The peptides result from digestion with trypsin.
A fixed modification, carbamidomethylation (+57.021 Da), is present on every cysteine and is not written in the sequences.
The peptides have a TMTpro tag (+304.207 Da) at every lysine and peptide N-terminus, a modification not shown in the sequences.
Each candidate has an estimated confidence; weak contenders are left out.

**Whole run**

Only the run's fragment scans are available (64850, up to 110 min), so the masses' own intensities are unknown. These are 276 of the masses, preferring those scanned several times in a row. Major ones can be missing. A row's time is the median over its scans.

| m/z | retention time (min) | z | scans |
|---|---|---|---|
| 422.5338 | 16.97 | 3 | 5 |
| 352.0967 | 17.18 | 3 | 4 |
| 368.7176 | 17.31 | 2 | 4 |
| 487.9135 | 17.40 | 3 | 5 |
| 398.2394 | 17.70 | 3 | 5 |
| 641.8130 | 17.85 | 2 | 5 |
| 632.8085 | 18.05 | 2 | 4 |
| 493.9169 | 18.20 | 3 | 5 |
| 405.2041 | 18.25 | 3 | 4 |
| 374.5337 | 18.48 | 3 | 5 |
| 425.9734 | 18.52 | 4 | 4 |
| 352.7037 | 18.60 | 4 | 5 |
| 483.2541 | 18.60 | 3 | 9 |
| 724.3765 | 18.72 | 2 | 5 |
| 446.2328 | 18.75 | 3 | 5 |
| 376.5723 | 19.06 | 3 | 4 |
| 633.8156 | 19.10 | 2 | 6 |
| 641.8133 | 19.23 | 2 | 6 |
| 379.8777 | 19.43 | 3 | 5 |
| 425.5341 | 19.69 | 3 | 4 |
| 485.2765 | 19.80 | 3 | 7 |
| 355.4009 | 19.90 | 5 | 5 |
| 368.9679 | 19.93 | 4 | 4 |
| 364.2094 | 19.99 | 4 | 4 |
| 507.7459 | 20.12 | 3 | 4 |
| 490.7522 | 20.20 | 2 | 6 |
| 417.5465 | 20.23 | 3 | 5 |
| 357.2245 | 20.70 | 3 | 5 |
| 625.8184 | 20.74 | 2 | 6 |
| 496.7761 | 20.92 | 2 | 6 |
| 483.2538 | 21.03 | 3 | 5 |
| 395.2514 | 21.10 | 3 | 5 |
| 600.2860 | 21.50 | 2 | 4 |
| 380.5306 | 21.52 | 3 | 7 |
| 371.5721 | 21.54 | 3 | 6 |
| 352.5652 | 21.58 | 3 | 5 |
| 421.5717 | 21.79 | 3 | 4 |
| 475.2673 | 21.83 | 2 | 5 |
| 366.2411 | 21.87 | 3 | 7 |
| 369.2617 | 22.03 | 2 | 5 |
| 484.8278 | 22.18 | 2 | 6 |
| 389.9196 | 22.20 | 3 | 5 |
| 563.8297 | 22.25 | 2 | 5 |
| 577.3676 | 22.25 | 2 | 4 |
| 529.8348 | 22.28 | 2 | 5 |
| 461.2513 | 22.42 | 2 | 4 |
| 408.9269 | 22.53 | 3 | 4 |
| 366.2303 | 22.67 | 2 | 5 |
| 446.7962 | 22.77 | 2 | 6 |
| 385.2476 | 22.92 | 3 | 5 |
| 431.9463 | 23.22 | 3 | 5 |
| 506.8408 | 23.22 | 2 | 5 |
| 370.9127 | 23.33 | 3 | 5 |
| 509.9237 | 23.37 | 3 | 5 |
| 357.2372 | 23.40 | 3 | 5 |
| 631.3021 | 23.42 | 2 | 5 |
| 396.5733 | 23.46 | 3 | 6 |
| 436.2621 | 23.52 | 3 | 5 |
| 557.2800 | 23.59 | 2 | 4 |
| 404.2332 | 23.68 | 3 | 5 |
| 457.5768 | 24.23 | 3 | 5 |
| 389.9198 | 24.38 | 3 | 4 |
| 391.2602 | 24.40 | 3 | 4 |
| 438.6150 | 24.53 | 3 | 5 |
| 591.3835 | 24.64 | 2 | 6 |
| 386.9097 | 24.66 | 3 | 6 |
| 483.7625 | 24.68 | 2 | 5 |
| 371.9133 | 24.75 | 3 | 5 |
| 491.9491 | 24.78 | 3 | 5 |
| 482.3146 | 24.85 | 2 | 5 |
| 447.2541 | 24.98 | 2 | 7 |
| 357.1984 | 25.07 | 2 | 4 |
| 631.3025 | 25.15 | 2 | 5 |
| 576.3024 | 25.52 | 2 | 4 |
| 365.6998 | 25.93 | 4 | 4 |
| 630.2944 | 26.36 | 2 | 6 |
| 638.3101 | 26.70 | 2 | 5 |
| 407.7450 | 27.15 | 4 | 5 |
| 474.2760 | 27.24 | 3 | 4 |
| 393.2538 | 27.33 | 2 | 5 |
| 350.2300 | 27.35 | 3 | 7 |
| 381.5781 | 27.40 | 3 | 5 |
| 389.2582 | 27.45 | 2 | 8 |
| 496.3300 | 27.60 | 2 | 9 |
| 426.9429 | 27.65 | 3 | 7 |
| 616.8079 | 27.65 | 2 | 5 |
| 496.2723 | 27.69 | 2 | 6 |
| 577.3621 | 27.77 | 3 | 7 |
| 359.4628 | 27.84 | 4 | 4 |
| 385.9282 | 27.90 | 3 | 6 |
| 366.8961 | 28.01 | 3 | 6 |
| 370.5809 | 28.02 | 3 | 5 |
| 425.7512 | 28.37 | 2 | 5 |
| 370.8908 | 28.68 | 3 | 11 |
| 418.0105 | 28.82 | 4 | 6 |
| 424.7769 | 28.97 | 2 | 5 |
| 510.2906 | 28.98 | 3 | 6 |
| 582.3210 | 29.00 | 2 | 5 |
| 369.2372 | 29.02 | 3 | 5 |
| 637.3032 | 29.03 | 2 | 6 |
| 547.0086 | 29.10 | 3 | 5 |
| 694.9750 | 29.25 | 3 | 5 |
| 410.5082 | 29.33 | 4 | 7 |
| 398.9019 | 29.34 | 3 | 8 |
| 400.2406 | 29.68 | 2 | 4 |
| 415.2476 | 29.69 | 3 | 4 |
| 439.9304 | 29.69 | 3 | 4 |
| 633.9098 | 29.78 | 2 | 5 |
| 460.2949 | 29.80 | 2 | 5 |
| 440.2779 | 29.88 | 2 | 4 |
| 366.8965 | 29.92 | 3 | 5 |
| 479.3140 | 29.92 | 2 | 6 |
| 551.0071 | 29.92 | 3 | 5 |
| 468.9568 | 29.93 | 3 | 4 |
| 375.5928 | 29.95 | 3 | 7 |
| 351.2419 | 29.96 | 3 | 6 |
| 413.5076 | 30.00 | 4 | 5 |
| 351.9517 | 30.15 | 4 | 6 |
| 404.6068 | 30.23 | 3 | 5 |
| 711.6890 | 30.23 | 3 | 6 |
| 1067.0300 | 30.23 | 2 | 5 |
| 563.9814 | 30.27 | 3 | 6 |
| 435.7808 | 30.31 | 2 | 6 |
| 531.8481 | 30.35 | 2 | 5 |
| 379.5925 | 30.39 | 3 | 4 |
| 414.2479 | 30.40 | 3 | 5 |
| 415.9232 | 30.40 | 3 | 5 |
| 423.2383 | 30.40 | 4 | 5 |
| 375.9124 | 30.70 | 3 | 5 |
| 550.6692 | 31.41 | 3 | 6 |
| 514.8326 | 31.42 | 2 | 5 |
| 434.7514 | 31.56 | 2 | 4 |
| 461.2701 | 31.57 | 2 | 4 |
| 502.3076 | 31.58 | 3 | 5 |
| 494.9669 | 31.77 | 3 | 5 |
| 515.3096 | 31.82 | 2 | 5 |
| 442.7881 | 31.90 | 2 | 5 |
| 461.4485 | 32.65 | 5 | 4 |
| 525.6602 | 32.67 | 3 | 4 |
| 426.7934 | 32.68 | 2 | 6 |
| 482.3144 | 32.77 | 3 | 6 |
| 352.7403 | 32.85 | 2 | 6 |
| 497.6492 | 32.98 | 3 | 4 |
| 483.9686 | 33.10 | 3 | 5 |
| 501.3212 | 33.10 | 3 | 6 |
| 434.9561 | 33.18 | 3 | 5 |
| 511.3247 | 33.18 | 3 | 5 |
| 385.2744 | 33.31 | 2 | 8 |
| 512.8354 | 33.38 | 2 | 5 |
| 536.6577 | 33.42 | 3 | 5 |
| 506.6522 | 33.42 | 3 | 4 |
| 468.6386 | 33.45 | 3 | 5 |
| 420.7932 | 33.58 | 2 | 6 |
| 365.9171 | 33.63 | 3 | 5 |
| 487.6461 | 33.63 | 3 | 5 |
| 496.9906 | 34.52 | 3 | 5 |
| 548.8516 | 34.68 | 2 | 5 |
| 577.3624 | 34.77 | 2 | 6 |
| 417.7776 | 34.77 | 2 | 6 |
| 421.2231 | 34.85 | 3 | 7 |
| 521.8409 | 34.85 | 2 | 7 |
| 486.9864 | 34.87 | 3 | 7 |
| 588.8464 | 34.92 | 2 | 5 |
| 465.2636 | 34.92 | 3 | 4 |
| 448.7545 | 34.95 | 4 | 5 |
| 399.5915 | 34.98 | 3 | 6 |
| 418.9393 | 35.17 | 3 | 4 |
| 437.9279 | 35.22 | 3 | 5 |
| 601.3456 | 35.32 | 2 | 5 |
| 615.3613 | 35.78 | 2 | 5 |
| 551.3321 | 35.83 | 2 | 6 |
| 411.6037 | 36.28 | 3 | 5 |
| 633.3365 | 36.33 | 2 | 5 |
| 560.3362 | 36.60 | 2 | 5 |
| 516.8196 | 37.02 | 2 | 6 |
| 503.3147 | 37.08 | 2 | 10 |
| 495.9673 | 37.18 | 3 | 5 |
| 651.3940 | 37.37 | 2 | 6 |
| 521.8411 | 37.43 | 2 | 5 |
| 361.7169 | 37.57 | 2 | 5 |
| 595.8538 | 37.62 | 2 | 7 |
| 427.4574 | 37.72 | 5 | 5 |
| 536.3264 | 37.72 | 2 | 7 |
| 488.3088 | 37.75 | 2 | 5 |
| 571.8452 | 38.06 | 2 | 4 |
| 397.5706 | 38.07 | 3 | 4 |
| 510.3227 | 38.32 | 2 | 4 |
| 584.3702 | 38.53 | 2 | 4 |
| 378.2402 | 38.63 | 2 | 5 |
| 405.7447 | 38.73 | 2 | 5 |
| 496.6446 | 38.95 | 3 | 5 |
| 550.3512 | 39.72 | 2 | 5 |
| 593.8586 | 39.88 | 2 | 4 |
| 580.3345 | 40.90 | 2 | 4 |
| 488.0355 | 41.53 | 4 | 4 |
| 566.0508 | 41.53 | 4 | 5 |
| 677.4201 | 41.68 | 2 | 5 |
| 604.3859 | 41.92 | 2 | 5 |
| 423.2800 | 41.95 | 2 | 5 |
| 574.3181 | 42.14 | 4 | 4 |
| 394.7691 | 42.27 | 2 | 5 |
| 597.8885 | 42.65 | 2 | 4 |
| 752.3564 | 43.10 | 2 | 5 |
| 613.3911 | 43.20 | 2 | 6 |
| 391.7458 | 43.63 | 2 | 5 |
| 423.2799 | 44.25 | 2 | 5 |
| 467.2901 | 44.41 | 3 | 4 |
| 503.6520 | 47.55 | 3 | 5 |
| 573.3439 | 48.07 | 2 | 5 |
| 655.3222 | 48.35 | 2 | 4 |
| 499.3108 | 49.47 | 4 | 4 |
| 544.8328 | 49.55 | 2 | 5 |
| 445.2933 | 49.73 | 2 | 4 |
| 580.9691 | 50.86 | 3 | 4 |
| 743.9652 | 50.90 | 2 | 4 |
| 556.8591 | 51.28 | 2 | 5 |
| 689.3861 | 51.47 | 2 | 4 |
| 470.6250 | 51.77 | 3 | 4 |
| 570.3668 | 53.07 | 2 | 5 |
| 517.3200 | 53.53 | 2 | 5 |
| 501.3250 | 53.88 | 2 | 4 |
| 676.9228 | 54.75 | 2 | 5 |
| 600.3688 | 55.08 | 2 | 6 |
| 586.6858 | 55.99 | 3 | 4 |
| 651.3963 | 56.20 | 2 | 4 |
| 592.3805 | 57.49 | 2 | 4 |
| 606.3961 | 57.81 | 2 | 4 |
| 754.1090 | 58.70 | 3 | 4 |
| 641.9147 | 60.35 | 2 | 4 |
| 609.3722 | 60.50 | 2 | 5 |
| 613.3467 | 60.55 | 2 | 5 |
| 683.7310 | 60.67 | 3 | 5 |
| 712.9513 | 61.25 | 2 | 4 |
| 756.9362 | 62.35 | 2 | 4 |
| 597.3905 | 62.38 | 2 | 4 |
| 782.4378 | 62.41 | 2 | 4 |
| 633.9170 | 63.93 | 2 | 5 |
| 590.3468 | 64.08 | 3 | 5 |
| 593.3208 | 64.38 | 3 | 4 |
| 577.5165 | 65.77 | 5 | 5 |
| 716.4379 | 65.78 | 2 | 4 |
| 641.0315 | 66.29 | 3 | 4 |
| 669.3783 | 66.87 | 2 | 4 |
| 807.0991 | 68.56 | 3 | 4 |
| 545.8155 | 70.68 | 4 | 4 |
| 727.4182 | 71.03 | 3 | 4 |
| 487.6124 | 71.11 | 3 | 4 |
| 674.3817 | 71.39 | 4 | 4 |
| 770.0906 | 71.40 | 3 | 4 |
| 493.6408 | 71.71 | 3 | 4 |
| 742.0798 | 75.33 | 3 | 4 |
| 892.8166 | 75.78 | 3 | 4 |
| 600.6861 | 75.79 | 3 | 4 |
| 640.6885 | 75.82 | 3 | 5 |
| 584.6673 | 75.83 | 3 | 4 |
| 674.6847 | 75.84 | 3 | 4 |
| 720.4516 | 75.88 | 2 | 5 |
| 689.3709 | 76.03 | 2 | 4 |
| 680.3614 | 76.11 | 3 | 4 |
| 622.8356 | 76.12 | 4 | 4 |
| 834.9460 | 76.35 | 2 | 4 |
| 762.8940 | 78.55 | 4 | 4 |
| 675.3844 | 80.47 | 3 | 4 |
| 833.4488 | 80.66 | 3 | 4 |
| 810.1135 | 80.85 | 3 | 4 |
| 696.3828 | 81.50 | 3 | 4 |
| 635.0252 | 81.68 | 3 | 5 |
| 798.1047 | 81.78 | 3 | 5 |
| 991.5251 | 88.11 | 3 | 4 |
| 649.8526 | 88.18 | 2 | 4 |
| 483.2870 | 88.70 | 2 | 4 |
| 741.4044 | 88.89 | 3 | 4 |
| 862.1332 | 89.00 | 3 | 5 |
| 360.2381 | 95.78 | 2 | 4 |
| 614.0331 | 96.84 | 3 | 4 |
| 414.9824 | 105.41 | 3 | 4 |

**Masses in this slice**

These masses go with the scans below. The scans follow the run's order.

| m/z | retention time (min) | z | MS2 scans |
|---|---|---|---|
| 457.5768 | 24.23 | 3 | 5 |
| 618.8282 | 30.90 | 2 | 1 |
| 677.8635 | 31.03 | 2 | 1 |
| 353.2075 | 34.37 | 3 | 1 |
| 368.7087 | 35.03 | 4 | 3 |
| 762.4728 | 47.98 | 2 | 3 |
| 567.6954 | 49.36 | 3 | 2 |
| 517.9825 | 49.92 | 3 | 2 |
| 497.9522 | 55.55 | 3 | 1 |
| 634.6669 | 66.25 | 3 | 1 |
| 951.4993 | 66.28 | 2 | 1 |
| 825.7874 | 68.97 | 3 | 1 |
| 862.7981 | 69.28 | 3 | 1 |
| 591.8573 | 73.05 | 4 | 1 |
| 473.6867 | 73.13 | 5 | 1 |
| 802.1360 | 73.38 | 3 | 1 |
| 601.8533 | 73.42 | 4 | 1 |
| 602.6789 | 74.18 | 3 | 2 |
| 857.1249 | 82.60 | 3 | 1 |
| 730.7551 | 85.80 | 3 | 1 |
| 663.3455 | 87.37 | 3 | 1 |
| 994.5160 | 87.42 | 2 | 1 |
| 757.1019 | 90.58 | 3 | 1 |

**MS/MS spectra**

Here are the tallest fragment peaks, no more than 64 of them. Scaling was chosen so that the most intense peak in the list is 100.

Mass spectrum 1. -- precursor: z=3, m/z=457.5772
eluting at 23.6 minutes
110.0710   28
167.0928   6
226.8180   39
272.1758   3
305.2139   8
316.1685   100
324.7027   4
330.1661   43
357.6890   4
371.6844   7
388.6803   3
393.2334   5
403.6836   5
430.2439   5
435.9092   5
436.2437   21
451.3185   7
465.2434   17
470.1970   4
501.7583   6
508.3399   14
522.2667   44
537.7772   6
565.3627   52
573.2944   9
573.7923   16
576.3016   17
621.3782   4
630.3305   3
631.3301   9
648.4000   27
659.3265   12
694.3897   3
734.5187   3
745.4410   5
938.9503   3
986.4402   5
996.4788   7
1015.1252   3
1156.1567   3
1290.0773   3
What each peak is: 110.0710 = imm(H) | 305.2139 = whole tag | 330.1661 = b3^2 | 403.6836 = b4^2 | 436.2437 = precursor-64^3 | 451.3185 = y1 | 465.2434 = b1 | 508.3399 = y2 | 522.2667 = b2 | 565.3627 = y3 | 631.3301 = a3 | 648.4000 = y4-64 | 659.3265 = b3 | 694.3897 = y4-18
Shortlist:
1. CGHM(ox)GGK (confidence 0.99)

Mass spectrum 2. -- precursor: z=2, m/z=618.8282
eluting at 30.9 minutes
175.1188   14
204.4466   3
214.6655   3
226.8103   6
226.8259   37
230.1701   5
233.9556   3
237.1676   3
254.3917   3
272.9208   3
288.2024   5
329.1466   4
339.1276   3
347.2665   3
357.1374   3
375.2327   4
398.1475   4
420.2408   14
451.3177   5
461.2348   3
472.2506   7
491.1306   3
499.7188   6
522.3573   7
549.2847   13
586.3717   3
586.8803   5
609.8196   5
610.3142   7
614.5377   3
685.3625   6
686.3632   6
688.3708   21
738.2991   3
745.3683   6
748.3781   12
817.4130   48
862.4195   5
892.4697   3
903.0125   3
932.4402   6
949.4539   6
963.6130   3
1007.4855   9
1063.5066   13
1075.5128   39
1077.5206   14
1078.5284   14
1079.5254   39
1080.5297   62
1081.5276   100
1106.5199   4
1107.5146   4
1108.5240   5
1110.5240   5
What each peak is: 175.1188 = y1 | 288.2024 = y2 | 329.1466 = int. EAQ | 375.2327 = y3 | 420.2408 = b1 | 472.2506 = y4-17 | 549.2847 = b2 | 609.8196 = precursor-18^2 | 610.3142 = precursor-17^2 | 688.3708 = y6 | 748.3781 = b4 | 817.4130 = y7 | 862.4195 = b5 | 949.4539 = b6
Shortlist:
1. DEAQNSLR (confidence 0.99)

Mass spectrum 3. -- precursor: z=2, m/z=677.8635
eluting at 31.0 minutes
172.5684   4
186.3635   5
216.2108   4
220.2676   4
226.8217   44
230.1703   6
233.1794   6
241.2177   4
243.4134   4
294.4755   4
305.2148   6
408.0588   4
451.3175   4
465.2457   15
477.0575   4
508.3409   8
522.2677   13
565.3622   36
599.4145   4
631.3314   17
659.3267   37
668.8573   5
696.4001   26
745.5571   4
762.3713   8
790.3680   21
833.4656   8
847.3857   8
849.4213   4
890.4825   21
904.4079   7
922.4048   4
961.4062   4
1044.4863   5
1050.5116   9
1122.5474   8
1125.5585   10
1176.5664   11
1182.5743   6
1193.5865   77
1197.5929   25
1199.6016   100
Compared with scan 1, this peptide measures about 16.00 Da lighter. Shared peaks include scan 1's b1, b2, b3, y1, y2 and y3.
What each peak is: 305.2148 = whole tag | 451.3175 = y1 | 465.2457 = b1 | 508.3409 = y2 | 522.2677 = b2 | 565.3622 = y3 | 631.3314 = a3 | 659.3267 = b3 | 668.8573 = precursor-18^2 | 696.4001 = y4 | 762.3713 = a4 | 790.3680 = b4 | 833.4656 = y5 | 847.3857 = b5 | 890.4825 = y6 | 904.4079 = b6
Shortlist:
1. CGHMGGK (confidence 0.99)

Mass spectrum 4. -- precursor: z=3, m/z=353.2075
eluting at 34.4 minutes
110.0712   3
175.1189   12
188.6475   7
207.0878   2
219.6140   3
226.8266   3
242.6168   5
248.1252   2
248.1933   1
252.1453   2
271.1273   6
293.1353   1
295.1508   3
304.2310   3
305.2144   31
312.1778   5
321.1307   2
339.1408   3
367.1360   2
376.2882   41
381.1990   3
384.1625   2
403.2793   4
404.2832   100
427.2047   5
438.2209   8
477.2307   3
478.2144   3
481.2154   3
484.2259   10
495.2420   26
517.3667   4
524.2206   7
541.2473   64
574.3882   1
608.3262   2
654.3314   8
What each peak is: 110.0712 = imm(H) | 175.1189 = y1 | 242.6168 = y4^2 | 271.1273 = y5^2 | 295.1508 = y2-17 | 305.2144 = whole tag | 312.1778 = y2 | 367.1360 = int. GGS(fo)H | 376.2882 = a1 | 404.2832 = b1 | 427.2047 = y3 | 484.2259 = y4 | 517.3667 = b2 | 524.2206 = y5-17 | 541.2473 = y5 | 574.3882 = b3 | 654.3314 = y6
Shortlist:
1. VLGGS(fo)HR (confidence 0.90)

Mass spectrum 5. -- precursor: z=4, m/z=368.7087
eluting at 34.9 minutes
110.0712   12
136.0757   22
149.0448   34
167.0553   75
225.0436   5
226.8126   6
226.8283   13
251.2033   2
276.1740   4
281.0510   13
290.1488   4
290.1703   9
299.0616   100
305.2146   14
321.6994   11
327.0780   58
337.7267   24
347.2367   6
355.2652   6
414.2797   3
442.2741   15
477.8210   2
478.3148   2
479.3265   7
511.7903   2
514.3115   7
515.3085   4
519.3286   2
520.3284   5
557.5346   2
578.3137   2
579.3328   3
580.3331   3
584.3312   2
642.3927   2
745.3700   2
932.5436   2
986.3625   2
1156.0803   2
What each peak is: -
Shortlist: not identified

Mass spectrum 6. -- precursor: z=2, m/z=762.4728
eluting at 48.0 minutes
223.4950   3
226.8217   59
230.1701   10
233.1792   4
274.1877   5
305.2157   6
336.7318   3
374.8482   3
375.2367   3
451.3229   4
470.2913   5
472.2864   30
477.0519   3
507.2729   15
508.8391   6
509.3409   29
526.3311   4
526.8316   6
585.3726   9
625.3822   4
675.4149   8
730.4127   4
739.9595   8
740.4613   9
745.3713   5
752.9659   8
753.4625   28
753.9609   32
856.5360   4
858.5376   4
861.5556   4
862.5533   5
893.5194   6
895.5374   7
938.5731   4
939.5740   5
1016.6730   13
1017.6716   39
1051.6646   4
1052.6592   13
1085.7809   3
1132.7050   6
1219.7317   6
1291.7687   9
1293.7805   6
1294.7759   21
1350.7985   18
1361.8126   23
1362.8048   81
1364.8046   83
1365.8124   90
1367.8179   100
What each peak is: 274.1877 = y2 | 305.2157 = whole tag | 375.2367 = y3 | 472.2864 = y4 | 507.2729 = b2 | 509.3409 = y6^2 | 526.8316 = b4^2 | 585.3726 = y5 | 675.4149 = b7^2 | 753.4625 = precursor-18^2 | 753.9609 = precursor-17^2 | 939.5740 = b3 | 1017.6716 = y6 | 1052.6592 = b4 | 1132.7050 = y7
Shortlist:
1. SDKIPTVR (confidence 0.99)

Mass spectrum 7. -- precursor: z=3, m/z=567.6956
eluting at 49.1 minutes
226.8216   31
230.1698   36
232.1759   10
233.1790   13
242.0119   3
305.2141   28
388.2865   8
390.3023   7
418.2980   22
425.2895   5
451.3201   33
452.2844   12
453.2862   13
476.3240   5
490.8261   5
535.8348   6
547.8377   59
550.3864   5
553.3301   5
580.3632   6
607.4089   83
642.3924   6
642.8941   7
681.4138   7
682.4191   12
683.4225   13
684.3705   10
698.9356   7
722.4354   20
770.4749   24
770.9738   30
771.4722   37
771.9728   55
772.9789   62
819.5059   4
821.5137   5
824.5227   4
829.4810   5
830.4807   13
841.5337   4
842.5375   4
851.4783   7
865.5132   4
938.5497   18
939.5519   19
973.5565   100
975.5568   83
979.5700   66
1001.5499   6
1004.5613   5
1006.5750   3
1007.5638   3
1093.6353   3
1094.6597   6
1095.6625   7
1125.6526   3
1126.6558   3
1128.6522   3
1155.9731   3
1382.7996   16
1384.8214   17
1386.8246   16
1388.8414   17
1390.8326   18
What each peak is: 305.2141 = whole tag | 390.3023 = a1 | 418.2980 = b1 | 451.3201 = y1 | 547.8377 = b4^2 | 550.3864 = y2 | 607.4089 = y3 | 642.3924 = y6^2 | 642.8941 = y6^2 13C | 722.4354 = y4 | 851.4783 = y5 | 1094.6597 = b4 | 1095.6625 = b4 13C
Shortlist:
1. LKEN(deam)GVK (confidence 0.85)
2. IKEN(deam)GVK (confidence 0.10)

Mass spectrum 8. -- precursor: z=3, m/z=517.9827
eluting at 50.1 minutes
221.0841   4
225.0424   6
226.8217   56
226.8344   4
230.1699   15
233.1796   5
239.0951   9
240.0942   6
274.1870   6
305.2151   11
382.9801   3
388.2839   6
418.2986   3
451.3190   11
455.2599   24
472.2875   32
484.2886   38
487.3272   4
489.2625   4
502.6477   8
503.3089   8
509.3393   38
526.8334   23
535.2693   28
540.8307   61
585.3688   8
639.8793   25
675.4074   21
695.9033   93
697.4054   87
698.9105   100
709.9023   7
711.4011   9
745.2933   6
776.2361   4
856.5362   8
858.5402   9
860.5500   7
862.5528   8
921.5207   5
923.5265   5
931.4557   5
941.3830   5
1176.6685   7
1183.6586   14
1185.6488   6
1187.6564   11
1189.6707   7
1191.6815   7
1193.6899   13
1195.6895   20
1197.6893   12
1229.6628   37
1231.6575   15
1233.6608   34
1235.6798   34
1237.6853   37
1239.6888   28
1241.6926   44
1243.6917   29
Relative to scan 6, the neutral mass is about 28.00 Da heavier. The peaks in common include scan 6's y2, y4, y5 and y6^2. Shifted by that mass, divided by the ion's charge: that scan's b2 to 535.2693, b4^2 to 540.8307.
What each peak is: 274.1870 = y2 | 305.2151 = whole tag | 455.2599 = y4-17 | 472.2875 = y4 | 484.2886 = b3^2 | 509.3393 = y6^2 | 535.2693 = b2 | 540.8307 = b4^2 | 585.3688 = y5 | 639.8793 = b6^2
Shortlist:
1. S(fo)DKIPTVR (confidence 0.90)

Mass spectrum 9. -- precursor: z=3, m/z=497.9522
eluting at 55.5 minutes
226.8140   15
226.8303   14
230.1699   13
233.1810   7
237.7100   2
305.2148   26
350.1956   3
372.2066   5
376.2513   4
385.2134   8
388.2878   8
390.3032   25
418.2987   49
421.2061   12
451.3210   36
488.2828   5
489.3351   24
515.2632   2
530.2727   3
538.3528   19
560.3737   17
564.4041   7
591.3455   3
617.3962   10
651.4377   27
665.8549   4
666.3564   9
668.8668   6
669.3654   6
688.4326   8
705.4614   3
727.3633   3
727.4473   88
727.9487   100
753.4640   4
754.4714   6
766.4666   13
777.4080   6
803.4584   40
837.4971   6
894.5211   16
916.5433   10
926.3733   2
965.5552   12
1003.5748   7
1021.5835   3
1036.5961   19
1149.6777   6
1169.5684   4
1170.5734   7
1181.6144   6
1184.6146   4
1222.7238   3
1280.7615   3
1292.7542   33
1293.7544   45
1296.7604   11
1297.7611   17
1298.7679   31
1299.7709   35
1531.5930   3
What each peak is: -
Shortlist: unidentified

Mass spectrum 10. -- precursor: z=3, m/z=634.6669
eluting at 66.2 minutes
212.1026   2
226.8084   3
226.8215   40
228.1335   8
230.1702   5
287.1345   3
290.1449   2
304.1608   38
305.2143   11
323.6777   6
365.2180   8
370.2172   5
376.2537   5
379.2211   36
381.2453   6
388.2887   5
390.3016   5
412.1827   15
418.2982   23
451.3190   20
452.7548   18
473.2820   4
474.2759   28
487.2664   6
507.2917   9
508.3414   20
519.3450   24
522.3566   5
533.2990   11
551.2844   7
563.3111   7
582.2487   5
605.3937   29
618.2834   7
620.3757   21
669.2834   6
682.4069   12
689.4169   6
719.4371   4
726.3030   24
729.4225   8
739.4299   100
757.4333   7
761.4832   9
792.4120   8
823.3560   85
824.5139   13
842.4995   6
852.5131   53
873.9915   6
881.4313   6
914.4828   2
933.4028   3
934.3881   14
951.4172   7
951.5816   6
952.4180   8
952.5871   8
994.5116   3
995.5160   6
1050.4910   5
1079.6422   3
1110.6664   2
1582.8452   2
What each peak is: 228.1335 = int. VQ | 287.1345 = y2-17 | 304.1608 = y2 | 305.2143 = whole tag | 390.3016 = a1 | 412.1827 = y7^2 | 418.2982 = b1 | 519.3450 = b2 | 582.2487 = y4 | 669.2834 = y5 | 682.4069 = b3 | 726.3030 = y6 | 739.4299 = b4 | 823.3560 = y7 | 824.5139 = a5 | 852.5131 = b5 | 933.4028 = y8-18 | 934.3881 = y8-17 | 951.4172 = y8 | 951.5816 = b6 | 952.4180 = y8 13C | 1050.4910 = y9 | 1079.6422 = b7
Shortlist:
1. ITYGIVQPGSYDER (confidence 0.99)

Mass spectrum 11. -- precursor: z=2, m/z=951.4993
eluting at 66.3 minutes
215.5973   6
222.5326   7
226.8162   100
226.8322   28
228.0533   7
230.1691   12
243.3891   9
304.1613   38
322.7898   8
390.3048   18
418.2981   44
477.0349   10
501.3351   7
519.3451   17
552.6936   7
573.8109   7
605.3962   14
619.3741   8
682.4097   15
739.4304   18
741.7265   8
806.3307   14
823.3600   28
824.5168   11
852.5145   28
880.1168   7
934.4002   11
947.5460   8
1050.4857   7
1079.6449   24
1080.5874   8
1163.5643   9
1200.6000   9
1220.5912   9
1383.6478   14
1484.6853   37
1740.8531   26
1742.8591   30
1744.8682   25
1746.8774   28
Same neutral mass as scan 10, in a different charge state and at about the same time. Recurring here: that scan's b2, b3, b4, b5, b7, y2, y7 and y9.
What each peak is: 304.1613 = y2 | 390.3048 = a1 | 418.2981 = b1 | 501.3351 = b2-18 | 519.3451 = b2 | 682.4097 = b3 | 739.4304 = b4 | 806.3307 = y7-17 | 823.3600 = y7 | 824.5168 = a5 | 852.5145 = b5 | 1050.4857 = y9 | 1079.6449 = b7 | 1163.5643 = y10 | 1220.5912 = y11 | 1383.6478 = y12
Shortlist:
1. ITYGIVQPGSYDER (confidence 0.99)

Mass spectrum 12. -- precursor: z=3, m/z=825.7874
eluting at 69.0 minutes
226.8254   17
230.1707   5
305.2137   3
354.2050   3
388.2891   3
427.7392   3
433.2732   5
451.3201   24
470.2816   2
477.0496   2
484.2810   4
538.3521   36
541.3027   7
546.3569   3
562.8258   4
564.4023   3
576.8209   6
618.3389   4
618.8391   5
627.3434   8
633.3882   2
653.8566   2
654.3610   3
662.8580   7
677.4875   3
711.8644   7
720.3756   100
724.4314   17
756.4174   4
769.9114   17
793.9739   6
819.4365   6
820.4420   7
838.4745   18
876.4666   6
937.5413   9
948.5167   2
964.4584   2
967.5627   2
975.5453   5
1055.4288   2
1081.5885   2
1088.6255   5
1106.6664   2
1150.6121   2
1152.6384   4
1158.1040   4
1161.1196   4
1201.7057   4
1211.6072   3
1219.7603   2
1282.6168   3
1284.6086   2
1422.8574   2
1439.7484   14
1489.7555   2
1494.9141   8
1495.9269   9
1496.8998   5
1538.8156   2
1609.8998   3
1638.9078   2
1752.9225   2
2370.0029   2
What each peak is: 305.2137 = whole tag | 354.2050 = y3-17^2 | 427.7392 = b4^2 | 451.3201 = y1 | 484.2810 = b5^2 | 538.3521 = y2 | 541.3027 = b6^2 | 576.8209 = b7^2 | 618.3389 = b8-18^2 | 618.8391 = b8-18^2 13C | 627.3434 = b8^2 | 653.8566 = b9-18^2 | 654.3610 = b9-18^2 13C | 662.8580 = b9^2 | 711.8644 = b10-17^2 | 720.3756 = b10^2 | 724.4314 = y3 | 769.9114 = b11^2 | 838.4745 = y4 | 876.4666 = b13^2 | 937.5413 = y5 | 967.5627 = b5 | 1081.5885 = b6 | 1152.6384 = b7 | 1439.7484 = b10 | 1538.8156 = b11
Shortlist:
1. RTEYINATADVVNWSK (confidence 0.99)
Probable second peptide in the scan: QISNVEILK (2+), giving 546.3569 = b2 | 564.4023 = y2 | 633.3882 = b3 | 677.4875 = y3 | 975.5453 = b6 | 1088.6255 = b7 | 1201.7057 = b8 | 1219.7603 = y8

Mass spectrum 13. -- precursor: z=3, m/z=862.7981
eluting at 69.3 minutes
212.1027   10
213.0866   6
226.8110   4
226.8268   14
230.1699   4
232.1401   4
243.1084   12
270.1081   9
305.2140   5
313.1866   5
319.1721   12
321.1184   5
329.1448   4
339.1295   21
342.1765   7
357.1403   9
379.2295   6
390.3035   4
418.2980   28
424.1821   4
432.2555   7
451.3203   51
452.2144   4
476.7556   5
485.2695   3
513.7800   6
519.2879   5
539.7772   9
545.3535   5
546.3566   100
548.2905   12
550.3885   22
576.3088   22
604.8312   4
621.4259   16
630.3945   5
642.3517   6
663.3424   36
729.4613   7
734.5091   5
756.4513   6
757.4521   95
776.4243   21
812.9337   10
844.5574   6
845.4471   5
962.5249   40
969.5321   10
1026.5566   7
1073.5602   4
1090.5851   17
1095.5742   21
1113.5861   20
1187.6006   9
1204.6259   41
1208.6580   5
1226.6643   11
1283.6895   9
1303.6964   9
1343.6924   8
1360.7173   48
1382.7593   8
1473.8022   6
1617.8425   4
What each peak is: 212.1027 = int. PN | 213.0866 = int. PD | 232.1401 = y2 | 243.1084 = int. NQ | 270.1081 = int. PDG | 305.2140 = whole tag | 319.1721 = y3 | 342.1765 = int. VNQ | 357.1403 = int. PDGS | 390.3035 = a1 | 418.2980 = b1 | 424.1821 = int. PNPD | 432.2555 = y4 | 519.2879 = y5 | 546.3566 = b2 | 576.3088 = y6 | 663.3424 = y7 | 729.4613 = a4 | 757.4521 = b4 | 776.4243 = y8 | 845.4471 = y9-18 | 962.5249 = y10 | 969.5321 = b6 | 1026.5566 = b7 | 1073.5602 = y11-17 | 1090.5851 = y11 | 1095.5742 = b8-18 | 1113.5861 = b8 | 1187.6006 = y12-17 | 1204.6259 = y12 | 1208.6580 = b9-18 | 1226.6643 = b9 | 1283.6895 = b10 | 1303.6964 = y13 | 1343.6924 = y14-17 | 1360.7173 = y14 | 1382.7593 = b11 | 1473.8022 = y15 | 1617.8425 = y17
Shortlist:
1. LQPNPDGSIGVNQVSLSGSISGR (confidence 0.99)

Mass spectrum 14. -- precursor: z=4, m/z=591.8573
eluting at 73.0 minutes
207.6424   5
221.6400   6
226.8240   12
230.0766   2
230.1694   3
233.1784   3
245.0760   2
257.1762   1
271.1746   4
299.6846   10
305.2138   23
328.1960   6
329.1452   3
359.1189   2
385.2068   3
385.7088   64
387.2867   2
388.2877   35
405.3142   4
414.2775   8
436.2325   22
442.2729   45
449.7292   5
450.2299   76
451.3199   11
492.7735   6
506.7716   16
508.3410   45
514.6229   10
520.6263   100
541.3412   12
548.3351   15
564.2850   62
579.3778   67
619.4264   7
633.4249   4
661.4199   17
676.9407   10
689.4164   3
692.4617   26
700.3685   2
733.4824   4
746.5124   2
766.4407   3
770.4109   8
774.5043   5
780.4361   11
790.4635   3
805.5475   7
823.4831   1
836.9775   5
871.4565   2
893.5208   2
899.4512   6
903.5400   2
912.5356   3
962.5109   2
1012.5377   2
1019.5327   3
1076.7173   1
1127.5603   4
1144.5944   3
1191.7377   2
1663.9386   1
What each peak is: 221.6400 = b1^2 | 230.0766 = int. GGD | 245.0760 = int. DE | 271.1746 = b2^2 | 299.6846 = b3^2 | 305.2138 = whole tag | 328.1960 = b4^2 | 329.1452 = int. VGGD | 359.1189 = int. GGDE | 385.7088 = b5^2 | 414.2775 = a1 | 442.2729 = b1 | 450.2299 = b6^2 | 451.3199 = y1 | 506.7716 = b7^2 | 508.3410 = y2 | 520.6263 = b9^3 | 541.3412 = b2 | 548.3351 = int. DK | 564.2850 = b8^2 | 579.3778 = y3 | 619.4264 = y6^2 | 661.4199 = int. LDK | 676.9407 = y7^2 | 692.4617 = y4 | 733.4824 = y8^2 | 770.4109 = b5 | 774.5043 = int. LDKL | 780.4361 = b9^2 | 790.4635 = int. ELDK | 805.5475 = y5 | 836.9775 = b10^2 | 871.4565 = a6 | 893.5208 = b11^2 | 899.4512 = b6 | 903.5400 = y12-18^2 | 912.5356 = y12^2 | 1012.5377 = b7 | 1127.5603 = b8
Shortlist:
1. HVGGDELDKLLAGK (confidence 0.99)

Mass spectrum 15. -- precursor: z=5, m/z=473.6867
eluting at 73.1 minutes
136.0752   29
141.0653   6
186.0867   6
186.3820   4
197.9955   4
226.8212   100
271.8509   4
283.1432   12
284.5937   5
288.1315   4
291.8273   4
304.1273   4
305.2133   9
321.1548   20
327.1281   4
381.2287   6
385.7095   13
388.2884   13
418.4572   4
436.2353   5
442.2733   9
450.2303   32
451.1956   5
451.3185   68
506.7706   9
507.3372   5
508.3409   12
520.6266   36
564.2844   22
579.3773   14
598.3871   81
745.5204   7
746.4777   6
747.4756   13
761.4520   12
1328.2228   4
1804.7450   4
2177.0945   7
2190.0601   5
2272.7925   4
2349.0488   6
The same neutral mass as scan 14, in a different charge state and at about the same time. Recurring here: that scan's b5^2, b6^2, b7^2, b8^2, b9^3, y1, y2 and y3.
What each peak is: 305.2133 = whole tag | 385.7095 = b5^2 | 442.2733 = b1 | 450.2303 = b6^2 | 451.3185 = y1 | 506.7706 = b7^2 | 508.3409 = y2 | 520.6266 = b9^3 | 564.2844 = b8^2 | 579.3773 = y3
Shortlist:
1. HVGGDELDKLLAGK (confidence 0.99)

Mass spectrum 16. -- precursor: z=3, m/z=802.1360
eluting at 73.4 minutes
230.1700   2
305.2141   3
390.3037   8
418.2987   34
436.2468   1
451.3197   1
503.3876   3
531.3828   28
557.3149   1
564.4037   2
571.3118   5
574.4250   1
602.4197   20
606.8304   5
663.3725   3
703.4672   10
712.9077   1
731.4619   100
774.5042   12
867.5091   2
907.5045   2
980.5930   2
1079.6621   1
What each peak is: 305.2141 = whole tag | 451.3197 = y1 | 564.4037 = y2 | 571.3118 = b8^2 | 606.8304 = b9^2 | 663.3725 = b10^2 | 712.9077 = b11^2 | 867.5091 = y5 | 907.5045 = b6 | 980.5930 = y6 | 1079.6621 = y7
Shortlist:
1. SIAETTPHALVLSTDLK (confidence 0.90)

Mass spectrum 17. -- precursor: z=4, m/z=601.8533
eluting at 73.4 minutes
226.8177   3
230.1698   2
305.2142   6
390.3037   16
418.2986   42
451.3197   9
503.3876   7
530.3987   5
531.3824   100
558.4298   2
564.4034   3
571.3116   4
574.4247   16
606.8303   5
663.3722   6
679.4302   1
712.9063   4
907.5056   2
Same neutral mass as scan 16, in a different charge state and at about the same time. Shared peaks include scan 16's b6, b8^2, b9^2, b10^2, b11^2, y1 and y2.
What each peak is: 305.2142 = whole tag | 451.3197 = y1 | 564.4034 = y2 | 571.3116 = b8^2 | 606.8303 = b9^2 | 663.3722 = b10^2 | 679.4302 = y3 | 712.9063 = b11^2 | 907.5056 = b6
Shortlist:
1. SIAETTPHALVLSTDLK (confidence 0.90)

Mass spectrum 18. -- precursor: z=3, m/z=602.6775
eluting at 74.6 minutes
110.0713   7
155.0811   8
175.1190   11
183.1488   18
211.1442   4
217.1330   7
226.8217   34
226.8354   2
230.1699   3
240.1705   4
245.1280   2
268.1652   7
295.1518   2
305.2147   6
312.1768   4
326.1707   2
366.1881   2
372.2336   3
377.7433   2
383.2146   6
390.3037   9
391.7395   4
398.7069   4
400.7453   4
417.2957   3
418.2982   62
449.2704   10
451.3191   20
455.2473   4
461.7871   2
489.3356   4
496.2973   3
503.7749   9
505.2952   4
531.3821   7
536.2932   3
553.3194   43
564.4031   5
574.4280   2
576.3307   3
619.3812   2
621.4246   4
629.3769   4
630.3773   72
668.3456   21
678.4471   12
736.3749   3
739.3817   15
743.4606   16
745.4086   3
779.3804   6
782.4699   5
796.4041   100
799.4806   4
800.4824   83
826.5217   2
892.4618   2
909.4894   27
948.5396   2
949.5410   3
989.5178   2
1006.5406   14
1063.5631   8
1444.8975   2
What each peak is: 110.0713 = imm(H) | 155.0811 = int. GP | 175.1190 = y1 | 183.1488 = int. PI-28 | 211.1442 = int. PI | 268.1652 = int. LGP | 295.1518 = y2-17 | 305.2147 = whole tag | 312.1768 = y2 | 326.1707 = int. PDL | 366.1881 = y3-17 | 383.2146 = y3 | 390.3037 = a1 | 398.7069 = y8^2 | 418.2982 = b1 | 455.2473 = y9^2 | 496.2973 = y4 | 503.7749 = y10^2 | 536.2932 = y5-17 | 553.3194 = y5 | 630.3773 = b3 | 668.3456 = y6 | 739.3817 = y7 | 743.4606 = b4 | 779.3804 = y8-17 | 782.4699 = b5-18 | 796.4041 = y8 | 800.4824 = b5 | 892.4618 = y9-17 | 909.4894 = y9 | 989.5178 = y10-17 | 1006.5406 = y10 | 1063.5631 = y11
Shortlist:
1. LPDLGPIGAN(deam)GLAHR (confidence 0.99)

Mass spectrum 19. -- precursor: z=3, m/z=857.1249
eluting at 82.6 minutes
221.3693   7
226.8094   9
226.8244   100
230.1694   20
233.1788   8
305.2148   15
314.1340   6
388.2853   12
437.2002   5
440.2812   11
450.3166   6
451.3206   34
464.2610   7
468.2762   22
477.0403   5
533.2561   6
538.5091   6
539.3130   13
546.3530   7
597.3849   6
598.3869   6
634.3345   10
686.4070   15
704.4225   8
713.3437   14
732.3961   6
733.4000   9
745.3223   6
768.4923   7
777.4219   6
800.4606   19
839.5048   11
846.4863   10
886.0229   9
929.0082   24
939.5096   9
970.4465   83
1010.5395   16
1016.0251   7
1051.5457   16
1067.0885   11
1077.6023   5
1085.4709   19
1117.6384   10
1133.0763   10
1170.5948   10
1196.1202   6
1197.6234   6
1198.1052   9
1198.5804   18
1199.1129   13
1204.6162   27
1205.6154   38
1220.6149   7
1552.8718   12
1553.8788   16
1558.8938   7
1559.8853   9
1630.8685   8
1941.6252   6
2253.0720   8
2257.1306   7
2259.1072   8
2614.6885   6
What each peak is: 305.2148 = whole tag | 437.2002 = y3 | 440.2812 = a1 | 468.2762 = b1 | 533.2561 = y4-17 | 539.3130 = b2 | 686.4070 = b7^2 | 713.3437 = y5 | 800.4606 = b9^2 | 929.0082 = b12^2 | 939.5096 = b6 | 970.4465 = y8 | 1010.5395 = b13^2 | 1016.0251 = y15^2 | 1051.5457 = y16^2 | 1067.0885 = b14^2 | 1085.4709 = y9 | 1630.8685 = y11
Shortlist:
1. YAGTELKLDGAEYLMMR (confidence 0.99)

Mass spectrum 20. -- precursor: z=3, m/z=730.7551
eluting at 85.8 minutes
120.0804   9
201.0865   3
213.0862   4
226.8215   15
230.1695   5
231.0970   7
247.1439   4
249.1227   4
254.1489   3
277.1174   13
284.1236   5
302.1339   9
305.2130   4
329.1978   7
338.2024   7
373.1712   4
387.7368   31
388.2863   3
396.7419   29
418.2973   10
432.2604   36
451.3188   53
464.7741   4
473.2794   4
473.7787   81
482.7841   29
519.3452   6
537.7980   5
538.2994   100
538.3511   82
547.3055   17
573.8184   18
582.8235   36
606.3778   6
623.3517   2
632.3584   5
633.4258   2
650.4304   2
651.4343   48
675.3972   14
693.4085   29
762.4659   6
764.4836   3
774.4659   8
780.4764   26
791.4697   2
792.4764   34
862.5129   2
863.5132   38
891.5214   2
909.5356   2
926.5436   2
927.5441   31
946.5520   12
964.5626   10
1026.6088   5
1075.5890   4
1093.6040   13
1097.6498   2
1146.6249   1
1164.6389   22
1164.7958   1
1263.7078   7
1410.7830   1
What each peak is: 120.0804 = imm(F) | 201.0865 = int. EA | 213.0862 = int. TE-18 | 231.0970 = int. TE | 247.1439 = int. VF | 249.1227 = int. FE-28 | 277.1174 = int. FE | 284.1236 = int. ATE-18 | 302.1339 = int. ATE | 305.2130 = whole tag | 373.1712 = int. ATEA | 418.2973 = b1 | 451.3188 = y1 | 519.3452 = b2 | 538.3511 = y2 | 606.3778 = b3 | 633.4258 = y3-18 | 651.4343 = y3 | 675.3972 = b4-18 | 693.4085 = b4 | 762.4659 = y4-18 | 764.4836 = a5 | 774.4659 = b5-18 | 780.4764 = y4 | 792.4764 = b5 | 863.5132 = b6 | 909.5356 = y5-18 | 927.5441 = y5 | 946.5520 = b7-18 | 964.5626 = b7 | 1026.6088 = y6 | 1075.5890 = b8-18 | 1093.6040 = b8 | 1097.6498 = y7 | 1146.6249 = b9-18 | 1164.6389 = b9 | 1263.7078 = b10 | 1410.7830 = b11
Shortlist:
1. ITSSVATEAVFELSK (confidence 0.99)

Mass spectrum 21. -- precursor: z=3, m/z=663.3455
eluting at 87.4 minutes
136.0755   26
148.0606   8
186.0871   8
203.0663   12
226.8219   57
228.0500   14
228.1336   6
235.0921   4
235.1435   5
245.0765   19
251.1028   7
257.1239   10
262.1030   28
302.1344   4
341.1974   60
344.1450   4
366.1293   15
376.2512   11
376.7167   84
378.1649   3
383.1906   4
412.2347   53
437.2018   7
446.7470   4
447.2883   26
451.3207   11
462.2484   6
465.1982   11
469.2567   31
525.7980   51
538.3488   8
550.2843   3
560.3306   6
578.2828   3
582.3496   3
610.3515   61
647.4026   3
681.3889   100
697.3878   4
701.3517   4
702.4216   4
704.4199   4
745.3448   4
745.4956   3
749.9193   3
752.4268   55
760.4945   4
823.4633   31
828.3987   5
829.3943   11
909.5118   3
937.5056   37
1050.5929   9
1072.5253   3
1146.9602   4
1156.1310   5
What each peak is: 136.0755 = imm(Y) | 148.0606 = y1 | 186.0871 = int. AN | 203.0663 = int. SD | 228.1336 = int. NL | 245.0765 = y2-17 | 257.1239 = int. AAN | 262.1030 = y2 | 302.1344 = int. VSD | 344.1450 = y3-17 | 366.1293 = int. SDY | 376.2512 = b1 | 378.1649 = int. DYV | 447.2883 = b2 | 465.1982 = int. VSDY | 610.3515 = b3 | 681.3889 = b4 | 752.4268 = b5 | 823.4633 = b6 | 909.5118 = a7 | 937.5056 = b7 | 1050.5929 = b8
Shortlist:
1. AAYAAANLLVSDYVNE (confidence 0.99)

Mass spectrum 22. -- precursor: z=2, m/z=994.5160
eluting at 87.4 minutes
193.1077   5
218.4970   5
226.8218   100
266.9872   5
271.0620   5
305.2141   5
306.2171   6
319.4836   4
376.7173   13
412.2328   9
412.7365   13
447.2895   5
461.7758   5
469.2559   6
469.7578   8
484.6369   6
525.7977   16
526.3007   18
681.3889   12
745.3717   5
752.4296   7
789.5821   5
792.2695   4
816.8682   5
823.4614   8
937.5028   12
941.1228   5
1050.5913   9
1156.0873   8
The same neutral mass as scan 21, in a different charge state and at about the same time. The peaks in common include that scan's b2, b4, b5, b6, b7 and b8.
What each peak is: 305.2141 = whole tag | 447.2895 = b2 | 681.3889 = b4 | 752.4296 = b5 | 823.4614 = b6 | 937.5028 = b7 | 1050.5913 = b8
Shortlist:
1. AAYAAANLLVSDYVNE (confidence 0.90)

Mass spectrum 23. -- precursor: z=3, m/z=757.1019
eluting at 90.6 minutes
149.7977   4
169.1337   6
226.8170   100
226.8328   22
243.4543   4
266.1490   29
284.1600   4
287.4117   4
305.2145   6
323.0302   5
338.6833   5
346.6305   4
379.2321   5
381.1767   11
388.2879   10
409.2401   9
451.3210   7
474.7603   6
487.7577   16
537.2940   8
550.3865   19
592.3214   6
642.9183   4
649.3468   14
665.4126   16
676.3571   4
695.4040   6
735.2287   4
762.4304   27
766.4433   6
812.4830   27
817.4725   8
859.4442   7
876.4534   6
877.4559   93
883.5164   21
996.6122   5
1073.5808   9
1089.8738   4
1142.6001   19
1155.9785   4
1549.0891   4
What each peak is: 266.1490 = int. PVS-18 | 284.1600 = int. PVS | 305.2145 = whole tag | 550.3865 = y2 | 592.3214 = b3 | 649.3468 = b4 | 665.4126 = y3 | 695.4040 = int. FDK | 762.4304 = b5 | 766.4433 = int. AFDK | 812.4830 = y4 | 859.4442 = b6-18 | 877.4559 = b6 | 883.5164 = y5 | 996.6122 = y6 | 1073.5808 = b8 | 1142.6001 = b9-18
Shortlist:
1. DATGIDPVSLIAFDKV (confidence 0.99)

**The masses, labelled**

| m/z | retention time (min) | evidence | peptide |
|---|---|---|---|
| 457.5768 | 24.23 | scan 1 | CGHM(ox)GGK |
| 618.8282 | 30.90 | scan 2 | DEAQNSLR |
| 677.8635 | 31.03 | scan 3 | CGHMGGK |
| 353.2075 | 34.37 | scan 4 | VLGGS(fo)HR |
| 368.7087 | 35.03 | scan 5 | unlabelled |
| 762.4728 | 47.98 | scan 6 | SDKIPTVR |
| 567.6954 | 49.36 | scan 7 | LKEN(deam)GVK |
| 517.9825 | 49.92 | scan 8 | S(fo)DKIPTVR |
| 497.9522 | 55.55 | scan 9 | unlabelled |
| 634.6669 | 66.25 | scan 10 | ITYGIVQPGSYDER |
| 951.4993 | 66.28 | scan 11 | ITYGIVQPGSYDER |
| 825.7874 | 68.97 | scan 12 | RTEYINATADVVNWSK |
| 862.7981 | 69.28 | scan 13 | LQPNPDGSIGVNQVSLSGSISGR |
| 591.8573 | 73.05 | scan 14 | HVGGDELDKLLAGK |
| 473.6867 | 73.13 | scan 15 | HVGGDELDKLLAGK |
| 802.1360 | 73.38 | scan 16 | SIAETTPHALVLSTDLK |
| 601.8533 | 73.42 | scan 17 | SIAETTPHALVLSTDLK |
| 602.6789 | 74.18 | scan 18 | LPDLGPIGAN(deam)GLAHR |
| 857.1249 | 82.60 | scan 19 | YAGTELKLDGAEYLMMR |
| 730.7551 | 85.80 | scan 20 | ITSSVATEAVFELSK |
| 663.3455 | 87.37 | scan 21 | AAYAAANLLVSDYVNE |
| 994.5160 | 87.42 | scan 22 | AAYAAANLLVSDYVNE |
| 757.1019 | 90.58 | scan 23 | DATGIDPVSLIAFDKV |